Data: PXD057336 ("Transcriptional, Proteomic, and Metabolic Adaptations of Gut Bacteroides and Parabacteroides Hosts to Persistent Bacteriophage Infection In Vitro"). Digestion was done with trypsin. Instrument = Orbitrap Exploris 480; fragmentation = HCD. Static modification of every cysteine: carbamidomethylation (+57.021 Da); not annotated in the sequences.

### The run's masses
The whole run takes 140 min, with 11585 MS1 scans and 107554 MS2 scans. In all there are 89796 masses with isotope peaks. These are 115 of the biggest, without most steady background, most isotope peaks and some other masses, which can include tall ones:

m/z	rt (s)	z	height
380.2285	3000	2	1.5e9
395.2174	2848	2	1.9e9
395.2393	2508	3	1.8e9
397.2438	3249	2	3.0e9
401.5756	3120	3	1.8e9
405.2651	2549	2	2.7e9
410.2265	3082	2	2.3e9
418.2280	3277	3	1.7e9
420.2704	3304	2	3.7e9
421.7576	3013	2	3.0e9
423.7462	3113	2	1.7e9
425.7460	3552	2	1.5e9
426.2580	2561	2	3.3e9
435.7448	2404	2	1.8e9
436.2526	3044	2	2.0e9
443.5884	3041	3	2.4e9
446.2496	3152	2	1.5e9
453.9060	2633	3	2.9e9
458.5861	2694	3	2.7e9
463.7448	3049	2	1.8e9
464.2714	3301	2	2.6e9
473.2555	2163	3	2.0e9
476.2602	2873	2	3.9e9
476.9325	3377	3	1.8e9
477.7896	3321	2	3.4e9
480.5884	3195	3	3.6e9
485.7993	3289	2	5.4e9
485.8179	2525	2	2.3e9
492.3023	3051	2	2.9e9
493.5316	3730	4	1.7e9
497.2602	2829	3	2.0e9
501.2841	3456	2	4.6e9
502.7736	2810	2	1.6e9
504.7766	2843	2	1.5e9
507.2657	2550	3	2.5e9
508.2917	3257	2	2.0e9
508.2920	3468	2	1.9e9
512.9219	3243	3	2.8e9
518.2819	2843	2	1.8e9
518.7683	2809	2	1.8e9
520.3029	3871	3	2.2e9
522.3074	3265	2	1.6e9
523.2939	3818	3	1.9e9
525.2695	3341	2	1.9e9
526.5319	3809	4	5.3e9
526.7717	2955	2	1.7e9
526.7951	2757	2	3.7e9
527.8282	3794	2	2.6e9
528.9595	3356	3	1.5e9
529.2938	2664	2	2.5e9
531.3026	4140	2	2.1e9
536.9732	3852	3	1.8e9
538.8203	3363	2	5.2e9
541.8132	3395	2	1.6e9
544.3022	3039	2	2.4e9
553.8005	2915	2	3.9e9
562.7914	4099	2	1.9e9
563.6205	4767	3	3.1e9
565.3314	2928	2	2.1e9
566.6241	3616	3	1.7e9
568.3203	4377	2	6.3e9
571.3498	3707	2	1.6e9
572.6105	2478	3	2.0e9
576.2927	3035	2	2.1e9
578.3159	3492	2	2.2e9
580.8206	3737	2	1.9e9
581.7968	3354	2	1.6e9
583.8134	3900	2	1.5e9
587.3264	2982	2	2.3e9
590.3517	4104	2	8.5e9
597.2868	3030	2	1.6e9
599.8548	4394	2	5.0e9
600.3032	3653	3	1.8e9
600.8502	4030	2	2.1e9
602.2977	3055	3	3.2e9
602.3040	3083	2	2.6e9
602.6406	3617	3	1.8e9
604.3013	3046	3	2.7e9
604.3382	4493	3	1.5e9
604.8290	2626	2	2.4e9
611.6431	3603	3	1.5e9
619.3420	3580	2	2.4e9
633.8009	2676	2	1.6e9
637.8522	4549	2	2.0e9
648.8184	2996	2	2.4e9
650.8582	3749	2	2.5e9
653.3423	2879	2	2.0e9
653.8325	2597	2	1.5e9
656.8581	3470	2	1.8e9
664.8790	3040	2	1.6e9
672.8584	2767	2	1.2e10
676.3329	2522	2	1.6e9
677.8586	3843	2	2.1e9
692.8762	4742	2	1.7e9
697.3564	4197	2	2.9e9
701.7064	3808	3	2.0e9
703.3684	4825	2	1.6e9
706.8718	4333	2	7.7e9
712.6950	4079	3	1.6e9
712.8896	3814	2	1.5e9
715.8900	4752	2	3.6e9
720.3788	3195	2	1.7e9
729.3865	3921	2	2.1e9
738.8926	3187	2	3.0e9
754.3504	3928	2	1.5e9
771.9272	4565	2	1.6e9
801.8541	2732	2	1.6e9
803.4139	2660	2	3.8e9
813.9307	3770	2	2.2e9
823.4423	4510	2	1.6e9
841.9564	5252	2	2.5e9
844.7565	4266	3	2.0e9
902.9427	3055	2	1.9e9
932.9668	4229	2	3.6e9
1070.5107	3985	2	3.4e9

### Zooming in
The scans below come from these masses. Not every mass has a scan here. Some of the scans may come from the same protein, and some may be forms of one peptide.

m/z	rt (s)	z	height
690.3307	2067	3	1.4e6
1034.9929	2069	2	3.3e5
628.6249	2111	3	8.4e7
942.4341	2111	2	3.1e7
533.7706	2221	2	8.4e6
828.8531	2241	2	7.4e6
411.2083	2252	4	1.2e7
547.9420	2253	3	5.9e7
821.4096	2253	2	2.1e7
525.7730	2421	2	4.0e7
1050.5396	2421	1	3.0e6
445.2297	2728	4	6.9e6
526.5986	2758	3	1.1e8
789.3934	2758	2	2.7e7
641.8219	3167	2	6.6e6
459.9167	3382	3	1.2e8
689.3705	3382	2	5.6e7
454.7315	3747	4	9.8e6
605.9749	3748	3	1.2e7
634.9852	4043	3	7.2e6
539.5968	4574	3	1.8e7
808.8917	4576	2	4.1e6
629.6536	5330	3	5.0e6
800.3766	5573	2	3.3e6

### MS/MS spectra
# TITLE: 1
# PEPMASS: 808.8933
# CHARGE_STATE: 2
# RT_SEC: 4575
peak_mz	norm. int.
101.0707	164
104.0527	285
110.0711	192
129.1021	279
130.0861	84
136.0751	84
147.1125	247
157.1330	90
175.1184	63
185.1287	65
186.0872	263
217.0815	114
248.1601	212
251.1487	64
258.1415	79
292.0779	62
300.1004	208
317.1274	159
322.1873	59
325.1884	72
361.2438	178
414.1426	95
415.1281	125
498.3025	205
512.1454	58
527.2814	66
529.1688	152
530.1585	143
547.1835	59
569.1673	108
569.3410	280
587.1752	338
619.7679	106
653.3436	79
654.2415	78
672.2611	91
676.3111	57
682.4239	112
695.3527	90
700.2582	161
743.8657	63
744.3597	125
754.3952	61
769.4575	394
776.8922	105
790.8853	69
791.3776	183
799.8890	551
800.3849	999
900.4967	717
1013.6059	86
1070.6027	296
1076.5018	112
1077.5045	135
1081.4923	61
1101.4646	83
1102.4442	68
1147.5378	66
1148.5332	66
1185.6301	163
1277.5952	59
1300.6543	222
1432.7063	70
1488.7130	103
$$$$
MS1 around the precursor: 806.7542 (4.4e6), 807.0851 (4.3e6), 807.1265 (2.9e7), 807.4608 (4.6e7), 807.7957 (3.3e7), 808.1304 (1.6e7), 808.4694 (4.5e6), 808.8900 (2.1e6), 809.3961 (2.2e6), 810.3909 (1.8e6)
Annotation: 147.1125 (y1+), 248.1601 (y2+), 361.2438 (y3+), 498.3025 (y4+), 569.3410 (y5+), 682.4239 (y6+), 769.4575 (y7+), 900.4967 (y8+), 1070.6027 (y10+), 1185.6301 (y11+), 1300.6543 (y12+), 1488.7130 (y14+), 186.0872 (b2+), 317.1274 (b3+), 547.1835 (b5+), 129.1021 (y1-H2O+), 130.0861 (y1-NH3+), 300.1004 (b3-NH3+), 414.1426 (b4-H2O+), 415.1281 (b4-NH3+), 529.1688 (b5-H2O+), 530.1585 (b5-NH3+), 587.1752 (b6-NH3+), 700.2582 (b7-NH3+), 1101.4646 (b11-H2O+), 1102.4442 (b11-NH3+), 619.7679 (b12-H2O++), 676.3111 (b13-H2O++), 101.0707 (a1+), 799.8890 (p-H2O++), 800.3849 (p-NH3++), 157.1330 (IA-CO internal), 185.1287 (IA internal), 251.1487 (HL internal), 322.1873 (IAH internal), 104.0527 (imm(M)), 110.0711 (imm(H))
Peptide call: QGMDDGIMSIAHLTK
P(correct): 99%
Protein: Tetratricopeptide repeat protein (DWZ95_21905, A0A415MWJ1, Bacteroides intestinalis)

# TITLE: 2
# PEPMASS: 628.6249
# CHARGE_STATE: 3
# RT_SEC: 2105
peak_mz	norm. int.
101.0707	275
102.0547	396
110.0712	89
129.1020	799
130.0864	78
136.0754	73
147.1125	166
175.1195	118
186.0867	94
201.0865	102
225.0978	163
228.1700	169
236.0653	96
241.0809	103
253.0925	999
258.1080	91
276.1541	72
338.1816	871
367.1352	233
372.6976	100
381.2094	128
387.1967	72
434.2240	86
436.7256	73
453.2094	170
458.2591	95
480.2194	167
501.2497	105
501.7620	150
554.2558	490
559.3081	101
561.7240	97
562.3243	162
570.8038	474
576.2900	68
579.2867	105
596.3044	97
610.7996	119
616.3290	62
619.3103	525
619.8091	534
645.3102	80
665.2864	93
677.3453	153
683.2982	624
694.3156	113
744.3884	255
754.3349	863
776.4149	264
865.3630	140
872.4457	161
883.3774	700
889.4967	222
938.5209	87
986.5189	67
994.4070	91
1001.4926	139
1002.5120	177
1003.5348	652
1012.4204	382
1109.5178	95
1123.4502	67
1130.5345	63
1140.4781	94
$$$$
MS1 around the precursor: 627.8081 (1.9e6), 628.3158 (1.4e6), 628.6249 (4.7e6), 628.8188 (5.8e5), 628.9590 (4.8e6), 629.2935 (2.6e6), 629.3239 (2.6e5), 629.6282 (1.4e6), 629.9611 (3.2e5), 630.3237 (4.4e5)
Annotation: 175.1195 (y1+), 338.1816 (y2+), 453.2094 (y3+), 554.2558 (y4+), 683.2982 (y5+), 754.3349 (y6+), 883.3774 (y7+), 1012.4204 (y8+), 1140.4781 (y9+), 228.1700 (b2+), 458.2591 (b4+), 559.3081 (b5+), 616.3290 (b6+), 744.3884 (b7+), 372.6976 (b7++), 872.4457 (b8+), 436.7256 (b8++), 1001.4926 (b9+), 501.2497 (b9++), 1130.5345 (b10+), 665.2864 (y5-H2O+), 865.3630 (y7-H2O+), 994.4070 (y8-H2O+), 1123.4502 (y9-NH3+), 186.0867 (GQ internal), 201.0865 (EA internal), 258.1080 (QE internal), 101.0707 (imm(Q)), 102.0547 (imm(E)), 136.0754 (imm(Y))
Peptide call: VKETTGQQEEAETDYR
P(correct): 99%
Protein: Tetratricopeptide repeat protein (DWZ95_21905, A0A415MWJ1, Bacteroides intestinalis)

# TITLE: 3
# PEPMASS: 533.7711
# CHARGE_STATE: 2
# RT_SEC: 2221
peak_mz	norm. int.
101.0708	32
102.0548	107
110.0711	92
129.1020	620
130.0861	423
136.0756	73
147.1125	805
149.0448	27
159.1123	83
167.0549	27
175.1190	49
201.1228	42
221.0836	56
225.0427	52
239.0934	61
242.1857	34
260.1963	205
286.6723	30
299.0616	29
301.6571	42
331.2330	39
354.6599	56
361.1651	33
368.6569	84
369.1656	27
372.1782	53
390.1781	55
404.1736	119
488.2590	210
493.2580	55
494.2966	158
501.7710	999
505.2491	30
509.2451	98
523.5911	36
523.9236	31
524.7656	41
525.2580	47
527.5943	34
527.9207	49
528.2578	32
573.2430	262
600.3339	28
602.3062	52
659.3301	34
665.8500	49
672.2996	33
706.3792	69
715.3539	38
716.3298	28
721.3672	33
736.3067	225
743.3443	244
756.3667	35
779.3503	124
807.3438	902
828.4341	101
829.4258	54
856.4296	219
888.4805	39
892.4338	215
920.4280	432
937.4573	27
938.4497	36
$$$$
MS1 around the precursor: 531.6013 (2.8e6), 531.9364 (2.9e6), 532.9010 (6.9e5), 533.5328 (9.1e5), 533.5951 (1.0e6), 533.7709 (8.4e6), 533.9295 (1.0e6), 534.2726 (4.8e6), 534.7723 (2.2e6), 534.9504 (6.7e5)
Annotation: 147.1125 (y1+), 260.1963 (y2+), 331.2330 (y3+), 494.2966 (y4+), 706.3792 (y6+), 361.1651 (b3+), 573.2430 (b5+), 736.3067 (b6+), 368.6569 (b6++), 807.3438 (b7+), 404.1736 (b7++), 920.4280 (b8+), 129.1020 (y1-H2O+), 130.0861 (y1-NH3+), 242.1857 (y2-H2O+), 509.2451 (b5-CH4SO+), 743.3443 (b7-CH4SO+), 856.4296 (b8-CH4SO+), 779.3503 (a7+), 892.4338 (a8+), 501.7710 (p-CH4SO++), 524.7656 (p-H2O++), 525.2580 (p-NH3++), 136.0756 (imm(Y))
Peptide call: M(ox)GRPDYAIK
P(correct): 99%
Protein: Tetratricopeptide repeat protein (DWZ95_21905, A0A415MWJ1, Bacteroides intestinalis)

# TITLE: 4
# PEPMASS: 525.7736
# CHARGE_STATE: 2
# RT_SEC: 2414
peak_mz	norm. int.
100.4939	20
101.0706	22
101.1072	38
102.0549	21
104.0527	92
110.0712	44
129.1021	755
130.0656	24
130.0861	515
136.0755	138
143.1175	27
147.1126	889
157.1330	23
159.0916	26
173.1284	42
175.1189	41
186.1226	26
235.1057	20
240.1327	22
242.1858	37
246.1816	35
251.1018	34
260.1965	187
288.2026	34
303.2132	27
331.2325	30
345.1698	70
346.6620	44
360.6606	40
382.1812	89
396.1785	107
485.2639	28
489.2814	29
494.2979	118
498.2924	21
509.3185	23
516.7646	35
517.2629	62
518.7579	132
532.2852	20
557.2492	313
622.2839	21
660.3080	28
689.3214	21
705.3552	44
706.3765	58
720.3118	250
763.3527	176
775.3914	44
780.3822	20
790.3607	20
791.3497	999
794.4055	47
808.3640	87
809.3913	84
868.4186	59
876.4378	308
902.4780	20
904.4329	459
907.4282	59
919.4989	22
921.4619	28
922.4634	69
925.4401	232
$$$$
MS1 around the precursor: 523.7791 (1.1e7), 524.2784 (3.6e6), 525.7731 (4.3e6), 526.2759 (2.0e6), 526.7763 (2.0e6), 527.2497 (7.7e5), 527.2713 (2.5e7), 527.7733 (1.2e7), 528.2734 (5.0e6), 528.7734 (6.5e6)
Relative to scan 3, this peptide measures about 16.00 Da lighter. The peaks in common include that scan's y1+, y2+, y3+, y4+ and y6+. Moved by the same mass, divided by the ion's charge: scan 3's b3+ to 345.1698, b5+ to 557.2492, b6+ to 720.3118, b6++ to 360.6606, b7+ to 791.3497.
Annotation: 147.1126 (y1+), 260.1965 (y2+), 331.2325 (y3+), 494.2979 (y4+), 706.3765 (y6+), 919.4989 (y8+), 345.1698 (b3+), 557.2492 (b5+), 720.3118 (b6+), 360.6606 (b6++), 791.3497 (b7+), 396.1785 (b7++), 904.4329 (b8+), 129.1021 (y1-H2O+), 130.0861 (y1-NH3+), 242.1858 (y2-H2O+), 902.4780 (y8-NH3+), 763.3527 (a7+), 876.4378 (a8+), 516.7646 (p-H2O++), 517.2629 (p-NH3++), 235.1057 (YA internal), 101.1072 (imm(K)), 104.0527 (imm(M)), 136.0755 (imm(Y))
Peptide call: MGRPDYAIK
P(correct): 99%
Protein: Tetratricopeptide repeat protein (DWZ95_21905, A0A415MWJ1, Bacteroides intestinalis)

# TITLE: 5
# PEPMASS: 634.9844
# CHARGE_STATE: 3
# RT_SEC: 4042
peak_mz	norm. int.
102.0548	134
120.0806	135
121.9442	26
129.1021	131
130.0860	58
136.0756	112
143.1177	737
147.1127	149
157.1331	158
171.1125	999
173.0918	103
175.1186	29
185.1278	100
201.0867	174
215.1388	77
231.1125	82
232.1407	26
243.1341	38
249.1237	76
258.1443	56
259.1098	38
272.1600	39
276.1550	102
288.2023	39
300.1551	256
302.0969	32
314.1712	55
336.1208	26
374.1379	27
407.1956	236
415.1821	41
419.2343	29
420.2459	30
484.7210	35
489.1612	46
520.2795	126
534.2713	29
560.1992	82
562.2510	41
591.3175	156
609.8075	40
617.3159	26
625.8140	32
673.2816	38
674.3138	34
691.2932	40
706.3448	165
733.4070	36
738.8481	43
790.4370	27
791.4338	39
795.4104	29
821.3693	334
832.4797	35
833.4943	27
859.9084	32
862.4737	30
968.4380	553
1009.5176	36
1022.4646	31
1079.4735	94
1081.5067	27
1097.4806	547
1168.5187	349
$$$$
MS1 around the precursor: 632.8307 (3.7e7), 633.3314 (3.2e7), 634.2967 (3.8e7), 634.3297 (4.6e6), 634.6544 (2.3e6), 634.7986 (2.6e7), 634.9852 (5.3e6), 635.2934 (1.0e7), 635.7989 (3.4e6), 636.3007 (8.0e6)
Annotation: 175.1186 (y1+), 232.1407 (y2+), 609.8075 (y11++), 738.8481 (y13++), 859.9084 (y15++), 185.1278 (b2+), 314.1712 (b3+), 157.1331 (a2+), 102.0548 (imm(E)), 136.0756 (imm(Y))
Peptide call: AIEIEEGNAM(ox)AHYLLGR
P(correct): 90%
Protein: Tetratricopeptide repeat protein (DWZ95_21905, A0A415MWJ1, Bacteroides intestinalis)
Apparently also in the isolation window: VAEFDDALMEK (2+, m/z 634.30): 147.1127 (y1+), 171.1125 (b2+), 276.1550 (y2+), 300.1551 (b3+), 407.1956 (y3+), 520.2795 (y4+), 562.2510 (b5+), 591.3175 (y5+), 706.3448 (y6+), 821.3693 (y7+), 968.4380 (y8+), 1097.4806 (y9+), 1168.5187 (y10+)

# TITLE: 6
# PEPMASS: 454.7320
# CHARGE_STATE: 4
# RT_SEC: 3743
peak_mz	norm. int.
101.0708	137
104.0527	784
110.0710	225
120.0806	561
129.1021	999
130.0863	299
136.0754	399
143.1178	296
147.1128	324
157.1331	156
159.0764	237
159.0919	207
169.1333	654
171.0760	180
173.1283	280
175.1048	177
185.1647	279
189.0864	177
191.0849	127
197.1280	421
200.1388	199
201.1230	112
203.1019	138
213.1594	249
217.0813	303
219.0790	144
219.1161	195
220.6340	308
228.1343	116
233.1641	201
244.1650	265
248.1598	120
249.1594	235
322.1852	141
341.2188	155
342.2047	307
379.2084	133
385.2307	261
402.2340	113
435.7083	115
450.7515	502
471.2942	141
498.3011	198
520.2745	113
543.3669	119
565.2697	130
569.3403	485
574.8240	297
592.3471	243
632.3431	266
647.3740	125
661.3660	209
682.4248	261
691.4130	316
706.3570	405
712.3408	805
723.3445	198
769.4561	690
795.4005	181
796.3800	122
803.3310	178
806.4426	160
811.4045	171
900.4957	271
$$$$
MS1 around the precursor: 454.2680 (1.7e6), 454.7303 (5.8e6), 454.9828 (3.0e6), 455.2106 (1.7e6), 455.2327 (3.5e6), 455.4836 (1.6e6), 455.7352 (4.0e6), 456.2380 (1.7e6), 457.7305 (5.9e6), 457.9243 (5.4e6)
Relative to scan 1, this peptide measures about 199.13 Da heavier. Recurring here: that scan's y1+, y2+, y4+, y5+, y6+, y7+ and y8+.
Annotation: 147.1128 (y1+), 248.1598 (y2+), 498.3011 (y4+), 569.3403 (y5+), 682.4248 (y6+), 769.4561 (y7+), 385.2307 (y7++), 900.4957 (y8+), 450.7515 (y8++), 200.1388 (b2+), 803.3310 (b8+), 129.1021 (y1-H2O+), 130.0863 (y1-NH3+), 322.1852 (IAH internal), 101.0708 (imm(Q)), 104.0527 (imm(M)), 110.0710 (imm(H))
Peptide call: AKQGMDDGIMSIAHLTK
P(correct): 99%
Protein: Tetratricopeptide repeat protein (DWZ95_21905, A0A415MWJ1, Bacteroides intestinalis)

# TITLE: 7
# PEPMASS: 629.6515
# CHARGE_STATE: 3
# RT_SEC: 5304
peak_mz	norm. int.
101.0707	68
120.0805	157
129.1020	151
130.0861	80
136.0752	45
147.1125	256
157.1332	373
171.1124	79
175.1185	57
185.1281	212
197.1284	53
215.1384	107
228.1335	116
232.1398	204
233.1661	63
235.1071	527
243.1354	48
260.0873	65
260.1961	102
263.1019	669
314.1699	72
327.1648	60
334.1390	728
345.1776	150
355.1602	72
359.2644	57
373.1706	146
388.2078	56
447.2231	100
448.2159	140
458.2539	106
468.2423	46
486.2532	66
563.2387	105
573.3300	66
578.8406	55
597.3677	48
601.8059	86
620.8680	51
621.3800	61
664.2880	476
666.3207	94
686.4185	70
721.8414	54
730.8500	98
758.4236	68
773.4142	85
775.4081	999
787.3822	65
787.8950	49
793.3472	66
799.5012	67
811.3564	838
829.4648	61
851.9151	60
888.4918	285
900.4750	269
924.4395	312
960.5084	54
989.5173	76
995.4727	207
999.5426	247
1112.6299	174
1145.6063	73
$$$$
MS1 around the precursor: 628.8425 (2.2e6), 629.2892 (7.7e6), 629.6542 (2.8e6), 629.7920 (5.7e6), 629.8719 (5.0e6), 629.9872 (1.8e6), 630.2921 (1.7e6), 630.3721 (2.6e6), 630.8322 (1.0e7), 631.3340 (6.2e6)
Relative to scan 5, this peptide measures about 16.00 Da lighter. The peaks in common include scan 5's b2+, b3+, y1+ and y2+. Shifted by that mass, divided by the ion's charge: that scan's y11++ to 601.8059, y13++ to 730.8500, y15++ to 851.9151.
Annotation: 175.1185 (y1+), 232.1398 (y2+), 621.3800 (y5+), 758.4236 (y6+), 829.4648 (y7+), 960.5084 (y8+), 601.8059 (y11++), 666.3207 (y12++), 730.8500 (y13++), 787.3822 (y14++), 851.9151 (y15++), 185.1281 (b2+), 314.1699 (b3+), 721.8414 (y13-H2O++), 157.1332 (a2+), 136.0752 (imm(Y))
Peptide call: AIEIEEGNAMAHYLLGR
P(correct): 99%
Protein: Tetratricopeptide repeat protein (DWZ95_21905, A0A415MWJ1, Bacteroides intestinalis)
Apparently also in the isolation window: DFALFTDTDGR (2+, m/z 629.29): 263.1019 (b2+), 334.1390 (b3+), 447.2231 (b4+), 448.2159 (y4+), 563.2387 (y5+), 664.2880 (y6+), 811.3564 (y7+), 924.4395 (y8+), 995.4727 (y9+)

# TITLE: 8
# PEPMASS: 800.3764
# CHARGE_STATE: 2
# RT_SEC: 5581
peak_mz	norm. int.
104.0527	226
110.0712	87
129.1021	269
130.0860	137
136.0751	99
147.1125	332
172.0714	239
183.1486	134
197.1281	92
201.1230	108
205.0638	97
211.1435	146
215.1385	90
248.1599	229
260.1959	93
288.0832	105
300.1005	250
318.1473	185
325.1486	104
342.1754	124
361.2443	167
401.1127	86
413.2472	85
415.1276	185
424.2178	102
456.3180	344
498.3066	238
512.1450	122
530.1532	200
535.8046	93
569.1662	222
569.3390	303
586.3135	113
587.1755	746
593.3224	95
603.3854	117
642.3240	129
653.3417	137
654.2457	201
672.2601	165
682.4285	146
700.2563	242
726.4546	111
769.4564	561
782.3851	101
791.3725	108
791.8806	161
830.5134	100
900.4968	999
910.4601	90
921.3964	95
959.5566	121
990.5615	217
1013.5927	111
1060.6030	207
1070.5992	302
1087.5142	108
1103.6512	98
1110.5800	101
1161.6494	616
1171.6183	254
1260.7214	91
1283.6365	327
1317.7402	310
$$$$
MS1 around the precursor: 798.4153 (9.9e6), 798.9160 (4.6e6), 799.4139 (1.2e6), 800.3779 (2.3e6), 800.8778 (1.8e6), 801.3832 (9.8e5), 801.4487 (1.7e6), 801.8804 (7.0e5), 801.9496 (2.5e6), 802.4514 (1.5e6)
Relative to scan 1, this peptide measures about 17.03 Da lighter. Recurring here: scan 1's y2+, y3+, y4+, y5+, y6+, y7+, y8+ and y10+. Shifted by that mass: that scan's b3+ to 300.1005, b5+ to 530.1532.
Annotation: 147.1125 (y1+), 248.1599 (y2+), 361.2443 (y3+), 498.3066 (y4+), 569.3390 (y5+), 682.4285 (y6+), 769.4564 (y7+), 900.4968 (y8+), 1070.5992 (y10+), 535.8046 (y10++), 593.3224 (y11++), 300.1005 (b3+), 415.1276 (b4+), 530.1532 (b5+), 587.1755 (b6+), 700.2563 (b7+), 129.1021 (y1-H2O+), 130.0860 (y1-NH3+), 1283.6365 (y12-NH3+), 642.3240 (y12-NH3++), 512.1450 (b5-H2O+), 569.1662 (b6-H2O+), 672.2601 (a7+), 791.3725 (p-H2O++), 197.1281 (LT-H2O internal), 201.1230 (SI internal), 215.1385 (LT internal), 288.0832 (DDG internal), 104.0527 (imm(M)), 110.0712 (imm(H)), 791.8806 (p-H2O++ iso1)
Peptide call: (pyro)-QGMDDGIMSIAHLTK
P(correct): 99%
Protein: Tetratricopeptide repeat protein (DWZ95_21905, A0A415MWJ1, Bacteroides intestinalis)

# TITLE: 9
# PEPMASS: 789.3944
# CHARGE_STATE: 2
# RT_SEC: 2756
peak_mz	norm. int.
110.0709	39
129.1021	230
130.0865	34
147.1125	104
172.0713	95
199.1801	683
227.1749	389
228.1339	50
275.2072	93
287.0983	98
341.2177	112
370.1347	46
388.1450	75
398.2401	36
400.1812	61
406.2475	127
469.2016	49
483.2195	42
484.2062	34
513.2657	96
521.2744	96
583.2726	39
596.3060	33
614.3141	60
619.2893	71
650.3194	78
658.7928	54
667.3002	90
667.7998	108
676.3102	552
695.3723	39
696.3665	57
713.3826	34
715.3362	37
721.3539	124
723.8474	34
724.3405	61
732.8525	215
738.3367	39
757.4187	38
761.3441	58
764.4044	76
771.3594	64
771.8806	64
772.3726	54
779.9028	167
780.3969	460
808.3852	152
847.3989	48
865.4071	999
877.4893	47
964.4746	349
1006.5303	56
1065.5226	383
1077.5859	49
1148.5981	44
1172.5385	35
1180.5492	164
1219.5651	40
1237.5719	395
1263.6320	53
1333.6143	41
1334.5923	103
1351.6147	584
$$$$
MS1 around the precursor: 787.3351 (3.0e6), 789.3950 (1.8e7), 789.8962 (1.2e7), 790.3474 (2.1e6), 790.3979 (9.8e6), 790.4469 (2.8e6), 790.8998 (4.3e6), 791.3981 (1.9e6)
Annotation: 147.1125 (y1+), 275.2072 (y2+), 406.2475 (y3+), 521.2744 (y4+), 650.3194 (y5+), 721.3539 (y6+), 808.3852 (y7+), 865.4071 (y8+), 964.4746 (y9+), 1065.5226 (y10+), 1180.5492 (y11+), 1237.5719 (y12+), 619.2893 (y12++), 1351.6147 (y13+), 676.3102 (y13++), 732.8525 (y14++), 227.1749 (b2+), 341.2177 (b3+), 398.2401 (b4+), 513.2657 (b5+), 614.3141 (b6+), 713.3826 (b7+), 1172.5385 (b12+), 129.1021 (y1-H2O+), 130.0865 (y1-NH3+), 847.3989 (y8-H2O+), 1219.5651 (y12-H2O+), 1333.6143 (y13-H2O+), 1334.5923 (y13-NH3+), 667.3002 (y13-H2O++), 667.7998 (y13-NH3++), 723.8474 (y14-H2O++), 724.3405 (y14-NH3++), 596.3060 (b6-H2O+), 695.3723 (b7-H2O+), 199.1801 (a2+), 172.0713 (NG internal), 228.1339 (LN internal), 287.0983 (NGD internal), 388.1450 (NGDT internal), 400.1812 (LNGD internal)
Peptide call: LLNGDTVGSAEDMKK
P(correct): 99%
Protein: Tetratricopeptide repeat protein (DWZ95_21905, A0A415MWJ1, Bacteroides intestinalis)
Apparently also in the isolation window: QGKDAAEIYIQQGR (2+, m/z 788.91): 764.4044 (y6+), 877.4893 (y7+), 1006.5303 (y8+), 1148.5981 (y10+), 1263.6320 (y11+)

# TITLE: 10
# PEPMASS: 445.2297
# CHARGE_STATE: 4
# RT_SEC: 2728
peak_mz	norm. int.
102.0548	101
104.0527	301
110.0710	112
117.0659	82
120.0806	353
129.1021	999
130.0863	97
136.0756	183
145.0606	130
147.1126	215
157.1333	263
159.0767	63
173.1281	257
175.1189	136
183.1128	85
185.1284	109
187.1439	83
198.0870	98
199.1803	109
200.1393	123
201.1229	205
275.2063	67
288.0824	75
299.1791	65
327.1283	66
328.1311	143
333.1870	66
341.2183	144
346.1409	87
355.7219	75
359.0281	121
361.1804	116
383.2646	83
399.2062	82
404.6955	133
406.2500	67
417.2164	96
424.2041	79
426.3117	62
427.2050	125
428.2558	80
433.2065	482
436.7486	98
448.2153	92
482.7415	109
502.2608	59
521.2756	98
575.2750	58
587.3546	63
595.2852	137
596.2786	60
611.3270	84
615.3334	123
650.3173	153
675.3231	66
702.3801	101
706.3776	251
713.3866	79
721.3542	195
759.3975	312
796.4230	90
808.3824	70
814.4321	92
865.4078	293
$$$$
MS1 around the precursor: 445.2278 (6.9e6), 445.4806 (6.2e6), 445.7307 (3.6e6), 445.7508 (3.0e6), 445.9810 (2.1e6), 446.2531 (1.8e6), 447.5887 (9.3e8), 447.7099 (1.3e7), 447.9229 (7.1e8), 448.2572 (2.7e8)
Compared with scan 9, the neutral mass is about 200.12 Da heavier. The peaks in common include scan 9's y1+, y2+, y3+, y4+, y5+, y6+, y7+ and y8+. Shifted by that mass: scan 9's b5+ to 713.3866 (b7+ here), b6+ to 814.4321 (b8+ here).
Annotation: 147.1126 (y1+), 275.2063 (y2+), 406.2500 (y3+), 521.2756 (y4+), 650.3173 (y5+), 721.3542 (y6+), 361.1804 (y6++), 808.3824 (y7+), 404.6955 (y7++), 865.4078 (y8+), 433.2065 (y8++), 482.7415 (y9++), 200.1393 (b2+), 426.3117 (b4+), 713.3866 (b7+), 814.4321 (b8+), 129.1021 (y1-H2O+), 130.0863 (y1-NH3+), 424.2041 (y8-H2O++), 183.1128 (b2-NH3+), 796.4230 (b8-H2O+), 399.2062 (b8-NH3++), 288.0824 (N(deam)GD internal), 102.0548 (imm(E)), 104.0527 (imm(M))
Peptide call: AKLLN(deam)GDTVGSAEDMKK
P(correct): 90%
Protein: Tetratricopeptide repeat protein (DWZ95_21905, A0A415MWJ1, Bacteroides intestinalis)

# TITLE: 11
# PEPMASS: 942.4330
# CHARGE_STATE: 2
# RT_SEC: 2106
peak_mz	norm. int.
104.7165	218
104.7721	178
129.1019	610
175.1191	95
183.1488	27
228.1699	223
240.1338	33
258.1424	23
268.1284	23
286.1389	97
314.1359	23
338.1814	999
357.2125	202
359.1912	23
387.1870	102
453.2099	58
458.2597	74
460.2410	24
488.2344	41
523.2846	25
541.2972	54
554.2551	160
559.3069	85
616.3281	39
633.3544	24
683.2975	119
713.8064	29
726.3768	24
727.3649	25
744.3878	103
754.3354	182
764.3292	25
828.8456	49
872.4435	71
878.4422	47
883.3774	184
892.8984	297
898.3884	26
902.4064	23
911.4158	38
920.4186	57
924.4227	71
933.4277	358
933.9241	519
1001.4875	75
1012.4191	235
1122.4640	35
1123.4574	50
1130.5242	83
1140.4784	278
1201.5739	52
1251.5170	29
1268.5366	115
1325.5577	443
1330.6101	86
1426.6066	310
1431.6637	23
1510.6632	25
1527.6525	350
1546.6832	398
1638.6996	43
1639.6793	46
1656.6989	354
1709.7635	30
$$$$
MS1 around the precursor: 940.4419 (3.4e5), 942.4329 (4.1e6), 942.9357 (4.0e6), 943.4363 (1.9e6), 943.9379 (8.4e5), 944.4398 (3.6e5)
Same neutral mass as scan 2, in a different charge state and at about the same time. Recurring here: that scan's y2+, y3+, y4+, y5+, y6+, y7+, y8+ and y9+.
Annotation: 175.1191 (y1+), 338.1814 (y2+), 453.2099 (y3+), 554.2551 (y4+), 683.2975 (y5+), 754.3354 (y6+), 883.3774 (y7+), 1012.4191 (y8+), 1140.4784 (y9+), 1268.5366 (y10+), 1325.5577 (y11+), 1426.6066 (y12+), 713.8064 (y12++), 1527.6525 (y13+), 764.3292 (y13++), 1656.6989 (y14+), 828.8456 (y14++), 892.8984 (y15++), 228.1699 (b2+), 357.2125 (b3+), 458.2597 (b4+), 559.3069 (b5+), 616.3281 (b6+), 744.3878 (b7+), 872.4435 (b8+), 1001.4875 (b9+), 1130.5242 (b10+), 1201.5739 (b11+), 1330.6101 (b12+), 1431.6637 (b13+), 1546.6832 (b14+), 1122.4640 (y9-H2O+), 1123.4574 (y9-NH3+), 1251.5170 (y10-NH3+), 1639.6793 (y14-NH3+), 541.2972 (b5-H2O+), 726.3768 (b7-H2O+), 727.3649 (b7-NH3+), 933.4277 (p-H2O++), 933.9241 (p-NH3++), 240.1338 (KE-H2O internal), 258.1424 (KE internal), 359.1912 (KET internal), 460.2410 (KETT internal)
Peptide call: VKETTGQQEEAETDYR
P(correct): 99%
Protein: Tetratricopeptide repeat protein (DWZ95_21905, A0A415MWJ1, Bacteroides intestinalis)

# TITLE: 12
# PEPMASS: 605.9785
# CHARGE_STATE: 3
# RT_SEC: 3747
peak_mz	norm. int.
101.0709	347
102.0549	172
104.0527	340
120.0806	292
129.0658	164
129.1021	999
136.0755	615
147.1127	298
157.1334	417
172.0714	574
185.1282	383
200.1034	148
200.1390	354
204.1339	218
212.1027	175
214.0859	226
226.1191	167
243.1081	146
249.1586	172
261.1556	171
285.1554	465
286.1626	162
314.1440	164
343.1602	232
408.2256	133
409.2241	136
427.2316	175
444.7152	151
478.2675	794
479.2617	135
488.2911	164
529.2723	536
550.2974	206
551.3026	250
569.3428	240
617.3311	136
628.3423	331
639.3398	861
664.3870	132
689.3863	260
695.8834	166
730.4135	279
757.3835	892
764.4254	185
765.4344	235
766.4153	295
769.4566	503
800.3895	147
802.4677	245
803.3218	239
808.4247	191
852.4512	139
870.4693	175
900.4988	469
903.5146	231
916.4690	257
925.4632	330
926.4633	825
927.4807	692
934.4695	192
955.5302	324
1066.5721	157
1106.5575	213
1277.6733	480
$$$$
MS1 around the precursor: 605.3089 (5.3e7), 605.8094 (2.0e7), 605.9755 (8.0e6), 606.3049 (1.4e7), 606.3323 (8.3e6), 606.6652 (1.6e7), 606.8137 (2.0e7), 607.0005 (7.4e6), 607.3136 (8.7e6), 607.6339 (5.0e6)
The same neutral mass as scan 6, at another charge and at about the same time. The peaks in common include scan 6's b2+, y1+, y5+, y7+ and y8+.
Annotation: 147.1127 (y1+), 569.3428 (y5+), 769.4566 (y7+), 900.4988 (y8+), 200.1390 (b2+), 129.1021 (y1-H2O+), 101.0709 (imm(Q)), 104.0527 (imm(M))
Peptide call: AKQGMDDGIMSIAHLTK
P(correct): 90%
Protein: Tetratricopeptide repeat protein (DWZ95_21905, A0A415MWJ1, Bacteroides intestinalis)
Apparently also in the isolation window: IAQNLPNYTIEIKDGK (3+, m/z 606.33): 185.1282 (b2+), 204.1339 (y2+), 427.2316 (b4+), 689.3863 (y6+), 802.4677 (y7+), 903.5146 (y8+), 1066.5721 (y9+), 1277.6733 (y11+)

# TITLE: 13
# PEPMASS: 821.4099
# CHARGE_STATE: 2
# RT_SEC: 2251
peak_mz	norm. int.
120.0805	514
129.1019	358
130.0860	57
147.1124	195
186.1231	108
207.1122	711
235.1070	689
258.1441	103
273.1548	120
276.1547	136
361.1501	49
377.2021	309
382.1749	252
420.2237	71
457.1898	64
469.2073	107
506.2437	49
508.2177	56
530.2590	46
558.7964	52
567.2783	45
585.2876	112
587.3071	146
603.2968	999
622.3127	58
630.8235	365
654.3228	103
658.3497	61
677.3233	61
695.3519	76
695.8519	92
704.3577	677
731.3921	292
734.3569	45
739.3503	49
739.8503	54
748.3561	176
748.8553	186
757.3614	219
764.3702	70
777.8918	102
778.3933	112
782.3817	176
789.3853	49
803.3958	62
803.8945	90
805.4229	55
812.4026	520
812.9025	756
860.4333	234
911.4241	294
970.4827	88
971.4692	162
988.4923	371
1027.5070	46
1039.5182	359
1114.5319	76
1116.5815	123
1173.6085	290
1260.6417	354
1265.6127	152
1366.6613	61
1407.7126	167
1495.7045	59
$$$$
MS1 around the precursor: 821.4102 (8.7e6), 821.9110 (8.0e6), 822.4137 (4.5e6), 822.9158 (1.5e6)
Annotation: 147.1124 (y1+), 276.1547 (y2+), 377.2021 (y3+), 506.2437 (y4+), 603.2968 (y5+), 731.3921 (y6+), 860.4333 (y7+), 988.4923 (y8+), 1116.5815 (y9+), 558.7964 (y9++), 1173.6085 (y10+), 587.3071 (y10++), 1260.6417 (y11+), 630.8235 (y11++), 1407.7126 (y12+), 704.3577 (y12++), 777.8918 (y13++), 235.1070 (b2+), 382.1749 (b3+), 469.2073 (b4+), 654.3228 (b6+), 782.3817 (b7+), 911.4241 (b8+), 1039.5182 (b9+), 1265.6127 (b11+), 1366.6613 (b12+), 1495.7045 (b13+), 748.3561 (b13++), 129.1019 (y1-H2O+), 130.0860 (y1-NH3+), 258.1441 (y2-H2O+), 585.2876 (y5-H2O+), 970.4827 (y8-H2O+), 971.4692 (y8-NH3+), 622.3127 (y11-NH3++), 695.3519 (y12-H2O++), 508.2177 (b5-H2O+), 764.3702 (b7-H2O+), 739.3503 (b13-H2O++), 207.1122 (a2+), 812.4026 (p-H2O++), 186.1231 (GK internal), 273.1548 (SGK internal), 420.2237 (FSGK internal), 457.1898 (PETE internal), 120.0805 (imm(F)), 695.8519 (y12-H2O++ iso1), 739.8503 (b13-H2O++ iso1), 748.8553 (b13++ iso1), 778.3933 (y13++ iso1), 812.9025 (p-H2O++ iso1)
Peptide call: SFFSGKQEKPETEK
P(correct): 99%
Protein: Tetratricopeptide repeat protein (DWZ95_21905, A0A415MWJ1, Bacteroides intestinalis)

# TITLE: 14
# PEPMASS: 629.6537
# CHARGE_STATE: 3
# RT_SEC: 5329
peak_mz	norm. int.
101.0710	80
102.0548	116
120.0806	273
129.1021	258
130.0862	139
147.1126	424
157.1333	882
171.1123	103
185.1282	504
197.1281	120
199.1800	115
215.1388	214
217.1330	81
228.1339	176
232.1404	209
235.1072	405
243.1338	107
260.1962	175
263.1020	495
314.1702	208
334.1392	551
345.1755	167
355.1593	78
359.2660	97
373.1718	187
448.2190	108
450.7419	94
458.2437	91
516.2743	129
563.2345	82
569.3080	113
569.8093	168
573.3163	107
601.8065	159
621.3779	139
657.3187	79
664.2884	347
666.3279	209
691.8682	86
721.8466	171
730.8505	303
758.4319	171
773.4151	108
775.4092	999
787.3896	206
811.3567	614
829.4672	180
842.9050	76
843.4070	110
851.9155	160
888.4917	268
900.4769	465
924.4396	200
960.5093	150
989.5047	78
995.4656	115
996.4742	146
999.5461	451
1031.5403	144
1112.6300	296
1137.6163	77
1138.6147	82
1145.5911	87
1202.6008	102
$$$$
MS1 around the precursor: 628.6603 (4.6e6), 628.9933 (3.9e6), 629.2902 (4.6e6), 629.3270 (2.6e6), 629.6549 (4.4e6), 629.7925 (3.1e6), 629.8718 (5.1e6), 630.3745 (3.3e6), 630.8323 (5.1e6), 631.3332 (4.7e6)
The same precursor as scan 7 and at about the same time. Recurring here: that scan's y6+, y7+, y8+, y11++, y12++, y13++, y14++ and y15++.
Annotation: 232.1404 (y2+), 621.3779 (y5+), 758.4319 (y6+), 829.4672 (y7+), 960.5093 (y8+), 1031.5403 (y9+), 516.2743 (y9++), 1145.5911 (y10+), 1202.6008 (y11+), 601.8065 (y11++), 666.3279 (y12++), 730.8505 (y13++), 787.3896 (y14++), 851.9155 (y15++), 185.1282 (b2+), 314.1702 (b3+), 657.3187 (y12-H2O++), 721.8466 (y13-H2O++), 842.9050 (y15-H2O++), 843.4070 (y15-NH3++), 157.1333 (a2+), 102.0548 (imm(E))
Peptide call: AIEIEEGNAMAHYLLGR
P(correct): 99%
Protein: Tetratricopeptide repeat protein (DWZ95_21905, A0A415MWJ1, Bacteroides intestinalis)
Apparently also in the isolation window: SLRDIISDVIK (2+, m/z 629.87): 147.1126 (y1+), 260.1962 (y2+), 359.2660 (y3+), 900.4769 (b8+), 999.5461 (b9+), 1112.6300 (b10+)

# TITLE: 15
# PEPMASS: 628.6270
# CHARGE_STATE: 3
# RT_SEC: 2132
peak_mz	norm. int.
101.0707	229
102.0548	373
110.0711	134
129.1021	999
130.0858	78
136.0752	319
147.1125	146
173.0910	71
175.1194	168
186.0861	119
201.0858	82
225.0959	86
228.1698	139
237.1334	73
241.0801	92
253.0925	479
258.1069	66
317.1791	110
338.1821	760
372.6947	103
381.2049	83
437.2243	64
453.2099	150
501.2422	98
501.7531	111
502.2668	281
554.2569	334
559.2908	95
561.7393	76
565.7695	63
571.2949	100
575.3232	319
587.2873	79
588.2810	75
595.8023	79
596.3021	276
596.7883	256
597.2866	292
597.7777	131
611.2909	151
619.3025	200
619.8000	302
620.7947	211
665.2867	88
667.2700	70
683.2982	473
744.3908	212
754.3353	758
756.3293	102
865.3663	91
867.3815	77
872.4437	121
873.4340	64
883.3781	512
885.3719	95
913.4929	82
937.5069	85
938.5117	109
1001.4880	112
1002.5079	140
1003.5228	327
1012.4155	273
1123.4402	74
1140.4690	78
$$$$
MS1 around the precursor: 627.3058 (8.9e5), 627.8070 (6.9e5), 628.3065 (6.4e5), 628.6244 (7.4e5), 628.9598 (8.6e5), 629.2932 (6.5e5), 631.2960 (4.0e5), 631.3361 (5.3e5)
Same precursor as scan 2 and at about the same time. The peaks in common include scan 2's y2+, y3+, y4+, y5+, y6+, y7+, y8+ and y9+.
Annotation: 175.1194 (y1+), 338.1821 (y2+), 453.2099 (y3+), 554.2569 (y4+), 683.2982 (y5+), 754.3353 (y6+), 883.3781 (y7+), 1012.4155 (y8+), 1140.4690 (y9+), 228.1698 (b2+), 744.3908 (b7+), 372.6947 (b7++), 872.4437 (b8+), 1001.4880 (b9+), 501.2422 (b9++), 565.7695 (b10++), 665.2867 (y5-H2O+), 865.3663 (y7-H2O+), 1123.4402 (y9-NH3+), 561.7393 (y9-H2O++), 173.0910 (EA-CO internal), 186.0861 (GQ internal), 201.0858 (EA internal), 258.1069 (QE internal), 101.0707 (imm(Q)), 102.0548 (imm(E)), 136.0752 (imm(Y))
Peptide call: VKETTGQQEEAETDYR
P(correct): 99%
Protein: Tetratricopeptide repeat protein (DWZ95_21905, A0A415MWJ1, Bacteroides intestinalis)

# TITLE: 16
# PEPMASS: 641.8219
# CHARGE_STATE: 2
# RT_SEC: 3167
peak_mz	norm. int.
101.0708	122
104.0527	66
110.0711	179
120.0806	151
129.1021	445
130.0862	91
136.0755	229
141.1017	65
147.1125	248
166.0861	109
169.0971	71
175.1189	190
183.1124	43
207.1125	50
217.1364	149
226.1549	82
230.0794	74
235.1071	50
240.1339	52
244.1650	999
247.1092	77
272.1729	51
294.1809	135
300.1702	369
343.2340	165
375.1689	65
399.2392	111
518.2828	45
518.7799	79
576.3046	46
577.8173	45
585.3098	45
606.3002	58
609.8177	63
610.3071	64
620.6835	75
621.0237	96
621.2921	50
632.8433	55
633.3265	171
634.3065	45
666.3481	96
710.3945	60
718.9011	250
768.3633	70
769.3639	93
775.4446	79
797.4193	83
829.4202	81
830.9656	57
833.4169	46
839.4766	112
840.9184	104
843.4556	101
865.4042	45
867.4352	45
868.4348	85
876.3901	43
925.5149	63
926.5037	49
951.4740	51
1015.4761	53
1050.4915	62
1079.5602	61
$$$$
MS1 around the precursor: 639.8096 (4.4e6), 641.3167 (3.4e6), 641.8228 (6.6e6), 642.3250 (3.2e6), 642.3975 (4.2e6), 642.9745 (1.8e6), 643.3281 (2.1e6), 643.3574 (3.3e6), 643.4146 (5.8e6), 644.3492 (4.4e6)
Annotation: 147.1125 (y1+), 294.1809 (y2+), 797.4193 (y6+), 925.5149 (y7+), 230.0794 (b2+), 876.3901 (b7+), 129.1021 (y1-H2O+), 130.0862 (y1-NH3+), 666.3481 (y5-NH3+), 518.2828 (y8-H2O++), 518.7799 (y8-NH3++), 101.0708 (imm(Q)), 120.0806 (imm(F))
Peptide call: NDQKNFEIFK
P(correct): 99%
Protein: Tetratricopeptide repeat protein (DWZ95_21905, A0A415MWJ1, Bacteroides intestinalis)

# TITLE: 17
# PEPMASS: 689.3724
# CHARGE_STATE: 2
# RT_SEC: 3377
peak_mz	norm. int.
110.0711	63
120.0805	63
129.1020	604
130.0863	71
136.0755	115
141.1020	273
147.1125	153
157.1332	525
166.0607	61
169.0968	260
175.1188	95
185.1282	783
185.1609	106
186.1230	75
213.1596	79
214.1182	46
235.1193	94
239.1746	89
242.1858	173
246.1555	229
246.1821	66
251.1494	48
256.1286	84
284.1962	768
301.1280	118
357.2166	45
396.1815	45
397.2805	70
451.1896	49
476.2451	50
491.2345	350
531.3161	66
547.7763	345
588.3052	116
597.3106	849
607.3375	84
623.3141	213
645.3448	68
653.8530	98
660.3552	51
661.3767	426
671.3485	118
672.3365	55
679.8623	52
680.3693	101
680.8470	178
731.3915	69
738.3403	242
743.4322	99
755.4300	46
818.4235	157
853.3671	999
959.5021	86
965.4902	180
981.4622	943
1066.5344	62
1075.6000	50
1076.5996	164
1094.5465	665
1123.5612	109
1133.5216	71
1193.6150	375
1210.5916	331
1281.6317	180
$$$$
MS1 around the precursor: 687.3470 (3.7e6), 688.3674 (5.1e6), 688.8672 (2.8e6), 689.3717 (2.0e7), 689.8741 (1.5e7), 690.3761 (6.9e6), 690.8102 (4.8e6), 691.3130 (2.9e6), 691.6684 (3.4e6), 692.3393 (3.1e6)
Annotation: 175.1188 (y1+), 246.1555 (y2+), 476.2451 (y4+), 623.3141 (y5+), 738.3403 (y6+), 853.3671 (y7+), 981.4622 (y8+), 491.2345 (y8++), 1094.5465 (y9+), 547.7763 (y9++), 1193.6150 (y10+), 597.3106 (y10++), 653.8530 (y11++), 185.1282 (b2+), 284.1962 (b3+), 397.2805 (b4+), 755.4300 (b7+), 588.3052 (y10-H2O++), 645.3448 (y11-NH3++), 157.1332 (a2+), 680.3693 (p-H2O++), 213.1596 (IV internal), 242.1858 (LK internal), 120.0805 (imm(F))
Peptide call: AIVLKDDFTEAR
P(correct): 99%
Protein: Tetratricopeptide repeat protein (DWZ95_21905, A0A415MWJ1, Bacteroides intestinalis)

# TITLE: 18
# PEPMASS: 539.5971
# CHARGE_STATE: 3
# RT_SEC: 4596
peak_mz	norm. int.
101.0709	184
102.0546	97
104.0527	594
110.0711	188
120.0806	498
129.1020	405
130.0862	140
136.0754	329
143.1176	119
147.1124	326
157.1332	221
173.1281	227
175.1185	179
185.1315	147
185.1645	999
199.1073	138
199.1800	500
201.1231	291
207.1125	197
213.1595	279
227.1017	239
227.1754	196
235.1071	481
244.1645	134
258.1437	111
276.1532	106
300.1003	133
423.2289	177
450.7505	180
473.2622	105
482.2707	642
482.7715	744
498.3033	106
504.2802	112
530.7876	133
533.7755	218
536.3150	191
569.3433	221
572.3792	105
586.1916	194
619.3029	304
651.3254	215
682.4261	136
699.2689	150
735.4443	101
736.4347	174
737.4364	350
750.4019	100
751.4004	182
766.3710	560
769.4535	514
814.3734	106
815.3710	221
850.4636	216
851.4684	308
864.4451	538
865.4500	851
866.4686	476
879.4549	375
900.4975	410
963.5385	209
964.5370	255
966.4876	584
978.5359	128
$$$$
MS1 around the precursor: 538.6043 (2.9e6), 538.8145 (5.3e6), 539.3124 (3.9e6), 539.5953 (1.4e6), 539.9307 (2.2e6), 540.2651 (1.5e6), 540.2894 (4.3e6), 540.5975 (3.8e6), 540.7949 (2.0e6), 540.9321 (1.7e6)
Same neutral mass as scan 1, at another charge and at about the same time. The peaks in common include scan 1's y1+, y4+, y5+, y6+, y7+ and y8+.
Annotation: 147.1124 (y1+), 498.3033 (y4+), 569.3433 (y5+), 682.4261 (y6+), 769.4535 (y7+), 900.4975 (y8+), 450.7505 (y8++), 129.1020 (y1-H2O+), 130.0862 (y1-NH3+), 300.1003 (b3-NH3+), 586.1916 (b6-H2O+), 699.2689 (b7-H2O+), 101.0709 (a1+), 104.0527 (imm(M)), 110.0711 (imm(H))
Peptide call: QGMDDGIMSIAHLTK
P(correct): 90%
Protein: Tetratricopeptide repeat protein (DWZ95_21905, A0A415MWJ1, Bacteroides intestinalis)
Apparently also in the isolation window: ISLFDESIR (2+, m/z 540.29): 175.1185 (y1+), 201.1231 (b2+), 504.2802 (y4+), 619.3029 (y5+), 766.3710 (y6+), 879.4549 (y7+), 966.4876 (y8+)

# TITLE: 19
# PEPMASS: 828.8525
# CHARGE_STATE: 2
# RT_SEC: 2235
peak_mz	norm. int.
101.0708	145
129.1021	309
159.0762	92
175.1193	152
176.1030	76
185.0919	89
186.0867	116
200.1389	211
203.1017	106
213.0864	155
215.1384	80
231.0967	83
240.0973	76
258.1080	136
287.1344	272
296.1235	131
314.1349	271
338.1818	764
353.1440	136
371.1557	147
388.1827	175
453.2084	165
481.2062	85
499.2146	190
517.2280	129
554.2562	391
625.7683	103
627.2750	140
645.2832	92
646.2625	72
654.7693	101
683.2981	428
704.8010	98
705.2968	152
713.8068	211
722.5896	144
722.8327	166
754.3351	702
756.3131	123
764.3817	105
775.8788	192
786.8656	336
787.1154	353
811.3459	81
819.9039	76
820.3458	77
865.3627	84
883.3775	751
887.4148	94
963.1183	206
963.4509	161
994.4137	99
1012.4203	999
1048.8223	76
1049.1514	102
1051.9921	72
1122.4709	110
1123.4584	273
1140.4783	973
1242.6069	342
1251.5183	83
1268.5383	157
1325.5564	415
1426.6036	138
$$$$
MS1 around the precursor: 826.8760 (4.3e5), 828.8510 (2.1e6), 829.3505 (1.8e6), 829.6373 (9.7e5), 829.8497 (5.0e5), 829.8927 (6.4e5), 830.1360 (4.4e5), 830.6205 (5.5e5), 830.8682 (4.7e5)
Compared with scan 11, the neutral mass is about 227.16 Da lighter. Recurring here: that scan's y6+, y7+, y8+, y9+, y10+, y11+, y12+ and y12++. Shifted by that mass: scan 11's b4+ to 231.0967 (b2+ here), b7+ to 517.2280 (b5+ here), b8+ to 645.2832 (b6+ here).
Annotation: 175.1193 (y1+), 338.1818 (y2+), 453.2084 (y3+), 554.2562 (y4+), 683.2981 (y5+), 754.3351 (y6+), 883.3775 (y7+), 1012.4203 (y8+), 1140.4783 (y9+), 1268.5383 (y10+), 1325.5564 (y11+), 1426.6036 (y12+), 713.8068 (y12++), 231.0967 (b2+), 517.2280 (b5+), 645.2832 (b6+), 865.3627 (y7-H2O+), 994.4137 (y8-H2O+), 1122.4709 (y9-H2O+), 1123.4584 (y9-NH3+), 1251.5183 (y10-NH3+), 625.7683 (y10-H2O++), 654.7693 (y11-NH3++), 704.8010 (y12-H2O++), 705.2968 (y12-NH3++), 213.0864 (b2-H2O+), 314.1349 (b3-H2O+), 371.1557 (b4-H2O+), 499.2146 (b5-H2O+), 627.2750 (b6-H2O+), 756.3131 (b7-H2O+), 203.1017 (a2+), 820.3458 (p-NH3++), 159.0762 (TG internal), 186.0867 (GQ internal), 240.0973 (QE-H2O internal), 258.1080 (QE internal), 287.1344 (TGQ internal), 388.1827 (TTGQ internal), 101.0708 (imm(Q))
Peptide call: ETTGQQEEAETDYR
P(correct): 99%
Protein: Tetratricopeptide repeat protein (DWZ95_21905, A0A415MWJ1, Bacteroides intestinalis)

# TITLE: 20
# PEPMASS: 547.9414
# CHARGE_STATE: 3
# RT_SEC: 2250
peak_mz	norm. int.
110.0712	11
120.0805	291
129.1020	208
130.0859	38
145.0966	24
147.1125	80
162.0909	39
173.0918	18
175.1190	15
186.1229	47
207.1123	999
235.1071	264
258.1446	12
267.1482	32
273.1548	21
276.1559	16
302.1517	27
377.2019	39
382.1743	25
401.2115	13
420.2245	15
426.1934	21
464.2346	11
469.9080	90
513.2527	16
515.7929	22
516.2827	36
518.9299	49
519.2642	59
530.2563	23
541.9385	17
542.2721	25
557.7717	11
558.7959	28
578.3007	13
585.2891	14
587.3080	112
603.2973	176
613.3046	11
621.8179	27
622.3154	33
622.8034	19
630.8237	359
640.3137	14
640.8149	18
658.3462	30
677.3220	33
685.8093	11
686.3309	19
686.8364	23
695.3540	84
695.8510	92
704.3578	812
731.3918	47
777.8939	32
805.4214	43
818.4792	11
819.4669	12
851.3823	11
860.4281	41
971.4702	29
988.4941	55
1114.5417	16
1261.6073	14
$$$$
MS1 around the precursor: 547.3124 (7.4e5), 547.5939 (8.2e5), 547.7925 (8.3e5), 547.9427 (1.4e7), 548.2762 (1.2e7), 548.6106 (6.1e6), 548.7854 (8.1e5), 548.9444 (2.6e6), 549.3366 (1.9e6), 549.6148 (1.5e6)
Same neutral mass as scan 13, at another charge and at about the same time. Shared peaks include scan 13's y6+, y7+, y8+, y9++, y10++, y11++, y12++ and y13++.
Annotation: 147.1125 (y1+), 276.1559 (y2+), 377.2019 (y3+), 603.2973 (y5+), 302.1517 (y5++), 731.3918 (y6+), 860.4281 (y7+), 988.4941 (y8+), 558.7959 (y9++), 587.3080 (y10++), 630.8237 (y11++), 704.3578 (y12++), 469.9080 (y12+++), 777.8939 (y13++), 518.9299 (y13+++), 235.1071 (b2+), 382.1743 (b3+), 129.1020 (y1-H2O+), 130.0859 (y1-NH3+), 258.1446 (y2-H2O+), 585.2891 (y5-H2O+), 971.4702 (y8-NH3+), 578.3007 (y10-H2O++), 621.8179 (y11-H2O++), 622.3154 (y11-NH3++), 695.3540 (y12-H2O++), 695.8510 (y12-NH3++), 207.1123 (a2+), 541.9385 (p-H2O+++), 186.1229 (GK internal), 273.1548 (SGK internal), 401.2115 (SGKQ internal), 420.2245 (FSGK internal), 120.0805 (imm(F)), 519.2642 (y13+++ iso1), 542.2721 (p-H2O+++ iso1)
Peptide call: SFFSGKQEKPETEK
P(correct): 99%
Protein: Tetratricopeptide repeat protein (DWZ95_21905, A0A415MWJ1, Bacteroides intestinalis)

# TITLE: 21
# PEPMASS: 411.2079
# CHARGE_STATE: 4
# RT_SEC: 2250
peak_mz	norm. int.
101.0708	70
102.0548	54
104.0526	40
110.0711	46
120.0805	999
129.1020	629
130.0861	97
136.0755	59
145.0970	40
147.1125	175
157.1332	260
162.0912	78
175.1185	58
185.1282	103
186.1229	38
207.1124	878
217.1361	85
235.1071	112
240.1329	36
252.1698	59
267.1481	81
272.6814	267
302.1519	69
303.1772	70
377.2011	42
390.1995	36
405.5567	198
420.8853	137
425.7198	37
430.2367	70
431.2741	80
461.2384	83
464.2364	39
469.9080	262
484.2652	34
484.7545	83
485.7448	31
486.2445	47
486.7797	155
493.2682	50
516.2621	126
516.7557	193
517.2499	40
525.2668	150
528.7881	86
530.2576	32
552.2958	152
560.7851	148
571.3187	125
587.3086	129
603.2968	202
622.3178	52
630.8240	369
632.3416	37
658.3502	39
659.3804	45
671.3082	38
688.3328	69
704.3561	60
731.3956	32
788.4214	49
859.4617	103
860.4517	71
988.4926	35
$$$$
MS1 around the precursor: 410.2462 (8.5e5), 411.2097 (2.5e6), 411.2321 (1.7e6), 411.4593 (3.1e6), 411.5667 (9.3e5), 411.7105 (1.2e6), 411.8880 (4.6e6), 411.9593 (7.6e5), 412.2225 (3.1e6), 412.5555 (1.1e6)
The same neutral mass as scan 20, at another charge and at about the same time. Recurring here: that scan's y5+, y5++, y6+, y8+, y10++, y11++, y12++ and y12+++.
Annotation: 147.1125 (y1+), 377.2011 (y3+), 603.2968 (y5+), 302.1519 (y5++), 731.3956 (y6+), 988.4926 (y8+), 587.3086 (y10++), 630.8240 (y11++), 420.8853 (y11+++), 704.3561 (y12++), 469.9080 (y12+++), 235.1071 (b2+), 129.1020 (y1-H2O+), 130.0861 (y1-NH3+), 485.7448 (y8-H2O++), 207.1124 (a2+), 186.1229 (GK internal), 101.0708 (imm(Q)), 102.0548 (imm(E)), 120.0805 (imm(F))
Peptide call: SFFSGKQEKPETEK
P(correct): 99%
Protein: Tetratricopeptide repeat protein (DWZ95_21905, A0A415MWJ1, Bacteroides intestinalis)
Apparently also in the isolation window: KMLAEDLKQR (3+, m/z 411.23): 175.1185 (y1+), 303.1772 (y2+), 431.2741 (y3+), 659.3804 (y5+), 688.3328 (b6+), 788.4214 (y6+), 859.4617 (y7+)

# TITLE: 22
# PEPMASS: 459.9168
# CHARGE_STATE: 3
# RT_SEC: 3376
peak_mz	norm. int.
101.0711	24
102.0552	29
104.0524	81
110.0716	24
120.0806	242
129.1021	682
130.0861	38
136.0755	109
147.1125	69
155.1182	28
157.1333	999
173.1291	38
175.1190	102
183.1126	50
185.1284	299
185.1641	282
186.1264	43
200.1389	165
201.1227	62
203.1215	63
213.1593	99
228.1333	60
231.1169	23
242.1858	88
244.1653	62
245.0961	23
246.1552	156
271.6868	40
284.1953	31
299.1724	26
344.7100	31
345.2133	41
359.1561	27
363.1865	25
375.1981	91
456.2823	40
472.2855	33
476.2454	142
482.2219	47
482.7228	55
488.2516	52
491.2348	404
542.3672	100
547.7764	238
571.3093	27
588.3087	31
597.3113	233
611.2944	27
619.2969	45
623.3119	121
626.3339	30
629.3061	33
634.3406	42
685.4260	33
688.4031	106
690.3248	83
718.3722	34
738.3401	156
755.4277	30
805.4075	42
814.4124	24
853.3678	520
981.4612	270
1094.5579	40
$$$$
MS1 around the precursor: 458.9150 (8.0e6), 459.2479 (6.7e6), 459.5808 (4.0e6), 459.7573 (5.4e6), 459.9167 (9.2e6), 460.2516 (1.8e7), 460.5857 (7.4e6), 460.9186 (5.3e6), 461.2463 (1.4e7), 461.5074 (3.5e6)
Same neutral mass as scan 17, in a different charge state and at about the same time. Shared peaks include that scan's y4+, y5+, y6+, y7+, y8+, y8++, y9++ and y10++.
Annotation: 175.1190 (y1+), 246.1552 (y2+), 375.1981 (y3+), 476.2454 (y4+), 623.3119 (y5+), 738.3401 (y6+), 853.3678 (y7+), 981.4612 (y8+), 491.2348 (y8++), 547.7764 (y9++), 597.3113 (y10++), 185.1284 (b2+), 284.1953 (b3+), 755.4277 (b7+), 482.7228 (y8-NH3++), 588.3087 (y10-H2O++), 157.1333 (a2+), 185.1641 (IV-CO internal), 213.1593 (IV internal), 242.1858 (LK internal), 359.1561 (KDD internal), 456.2823 (VLKD internal), 102.0552 (imm(E)), 120.0806 (imm(F))
Peptide call: AIVLKDDFTEAR
P(correct): 99%
Protein: Tetratricopeptide repeat protein (DWZ95_21905, A0A415MWJ1, Bacteroides intestinalis)

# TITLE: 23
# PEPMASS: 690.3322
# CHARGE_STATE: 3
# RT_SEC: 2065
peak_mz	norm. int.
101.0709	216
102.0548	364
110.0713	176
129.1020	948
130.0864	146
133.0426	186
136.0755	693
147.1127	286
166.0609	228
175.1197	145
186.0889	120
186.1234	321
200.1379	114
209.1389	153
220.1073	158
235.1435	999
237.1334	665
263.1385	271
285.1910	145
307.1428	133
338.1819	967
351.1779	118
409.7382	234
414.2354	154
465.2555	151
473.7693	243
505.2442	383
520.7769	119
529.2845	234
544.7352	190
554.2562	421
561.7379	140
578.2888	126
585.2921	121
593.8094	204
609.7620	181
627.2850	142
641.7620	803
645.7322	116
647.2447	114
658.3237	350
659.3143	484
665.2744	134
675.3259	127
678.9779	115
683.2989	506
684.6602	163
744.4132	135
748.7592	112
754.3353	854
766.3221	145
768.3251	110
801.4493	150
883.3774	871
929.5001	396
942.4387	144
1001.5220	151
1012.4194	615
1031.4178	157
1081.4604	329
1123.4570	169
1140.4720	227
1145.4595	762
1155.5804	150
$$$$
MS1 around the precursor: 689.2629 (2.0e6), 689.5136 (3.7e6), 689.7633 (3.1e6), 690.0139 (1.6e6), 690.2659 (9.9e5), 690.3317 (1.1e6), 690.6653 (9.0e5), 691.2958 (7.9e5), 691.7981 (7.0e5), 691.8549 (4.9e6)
Relative to scan 15, this peptide measures about 185.12 Da heavier. The peaks in common include that scan's y1+, y2+, y4+, y5+, y6+, y7+, y8+ and y9+. Moved by the same mass, divided by the ion's charge: scan 15's b7+ to 929.5001 (b9+ here), b7++ to 465.2555 (b9++ here), b9++ to 593.8094 (b11++ here), b10++ to 658.3237 (b12++ here).
Annotation: 175.1197 (y1+), 338.1819 (y2+), 554.2562 (y4+), 683.2989 (y5+), 754.3353 (y6+), 883.3774 (y7+), 1012.4194 (y8+), 1140.4720 (y9+), 942.4387 (y16++), 186.1234 (b2+), 285.1910 (b3+), 801.4493 (b8+), 929.5001 (b9+), 465.2555 (b9++), 529.2845 (b10++), 593.8094 (b11++), 658.3237 (b12++), 1123.4570 (y9-NH3+), 561.7379 (y9-H2O++), 520.7769 (b10-NH3++), 585.2921 (b11-NH3++), 684.6602 (p-NH3+++), 186.0889 (GQ internal), 101.0709 (imm(Q)), 102.0548 (imm(E)), 136.0755 (imm(Y))
Peptide call: GKVKETTGQQEEAETDYR
P(correct): 99%
Protein: Tetratricopeptide repeat protein (DWZ95_21905, A0A415MWJ1, Bacteroides intestinalis)

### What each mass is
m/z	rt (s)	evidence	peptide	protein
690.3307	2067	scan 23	GKVKETTGQQEEAETDYR	Tetratricopeptide repeat protein (A0A415MWJ1)
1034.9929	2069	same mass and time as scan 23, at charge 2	GKVKETTGQQEEAETDYR	Tetratricopeptide repeat protein (A0A415MWJ1)
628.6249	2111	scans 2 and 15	VKETTGQQEEAETDYR	Tetratricopeptide repeat protein (A0A415MWJ1)
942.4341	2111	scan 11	VKETTGQQEEAETDYR	Tetratricopeptide repeat protein (A0A415MWJ1)
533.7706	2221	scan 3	M(ox)GRPDYAIK	Tetratricopeptide repeat protein (A0A415MWJ1)
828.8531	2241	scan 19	ETTGQQEEAETDYR	Tetratricopeptide repeat protein (A0A415MWJ1)
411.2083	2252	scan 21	SFFSGKQEKPETEK	Tetratricopeptide repeat protein (A0A415MWJ1)
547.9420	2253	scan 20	SFFSGKQEKPETEK	Tetratricopeptide repeat protein (A0A415MWJ1)
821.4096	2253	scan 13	SFFSGKQEKPETEK	Tetratricopeptide repeat protein (A0A415MWJ1)
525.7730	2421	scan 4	MGRPDYAIK	Tetratricopeptide repeat protein (A0A415MWJ1)
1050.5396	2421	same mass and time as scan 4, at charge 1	MGRPDYAIK	Tetratricopeptide repeat protein (A0A415MWJ1)
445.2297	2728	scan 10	AKLLN(deam)GDTVGSAEDMKK	Tetratricopeptide repeat protein (A0A415MWJ1)
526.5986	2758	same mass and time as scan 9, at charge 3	LLNGDTVGSAEDMKK	Tetratricopeptide repeat protein (A0A415MWJ1)
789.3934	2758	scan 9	LLNGDTVGSAEDMKK	Tetratricopeptide repeat protein (A0A415MWJ1)
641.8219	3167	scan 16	NDQKNFEIFK	Tetratricopeptide repeat protein (A0A415MWJ1)
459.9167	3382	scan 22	AIVLKDDFTEAR	Tetratricopeptide repeat protein (A0A415MWJ1)
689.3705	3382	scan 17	AIVLKDDFTEAR	Tetratricopeptide repeat protein (A0A415MWJ1)
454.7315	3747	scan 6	AKQGMDDGIMSIAHLTK	Tetratricopeptide repeat protein (A0A415MWJ1)
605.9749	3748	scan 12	AKQGMDDGIMSIAHLTK	Tetratricopeptide repeat protein (A0A415MWJ1)
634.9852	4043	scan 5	AIEIEEGNAM(ox)AHYLLGR	Tetratricopeptide repeat protein (A0A415MWJ1)
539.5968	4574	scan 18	QGMDDGIMSIAHLTK	Tetratricopeptide repeat protein (A0A415MWJ1)
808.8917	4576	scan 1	QGMDDGIMSIAHLTK	Tetratricopeptide repeat protein (A0A415MWJ1)
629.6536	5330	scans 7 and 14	AIEIEEGNAMAHYLLGR	Tetratricopeptide repeat protein (A0A415MWJ1)
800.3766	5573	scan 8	(pyro)-QGMDDGIMSIAHLTK	Tetratricopeptide repeat protein (A0A415MWJ1)

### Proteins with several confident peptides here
- Scans 1, 2, 3, 4, 5, 6, 7, 8, 9, 10, 11, 12, 13, 14, 15, 16, 17, 18, 19, 20, 21, 22 and 23: 12 peptides of Tetratricopeptide repeat protein (DWZ95_21905, A0A415MWJ1, Bacteroides intestinalis). These scans cover residues 6-19, 22-31, 40-48, 120-165, 203-220 and 273-289 of its 317 residues.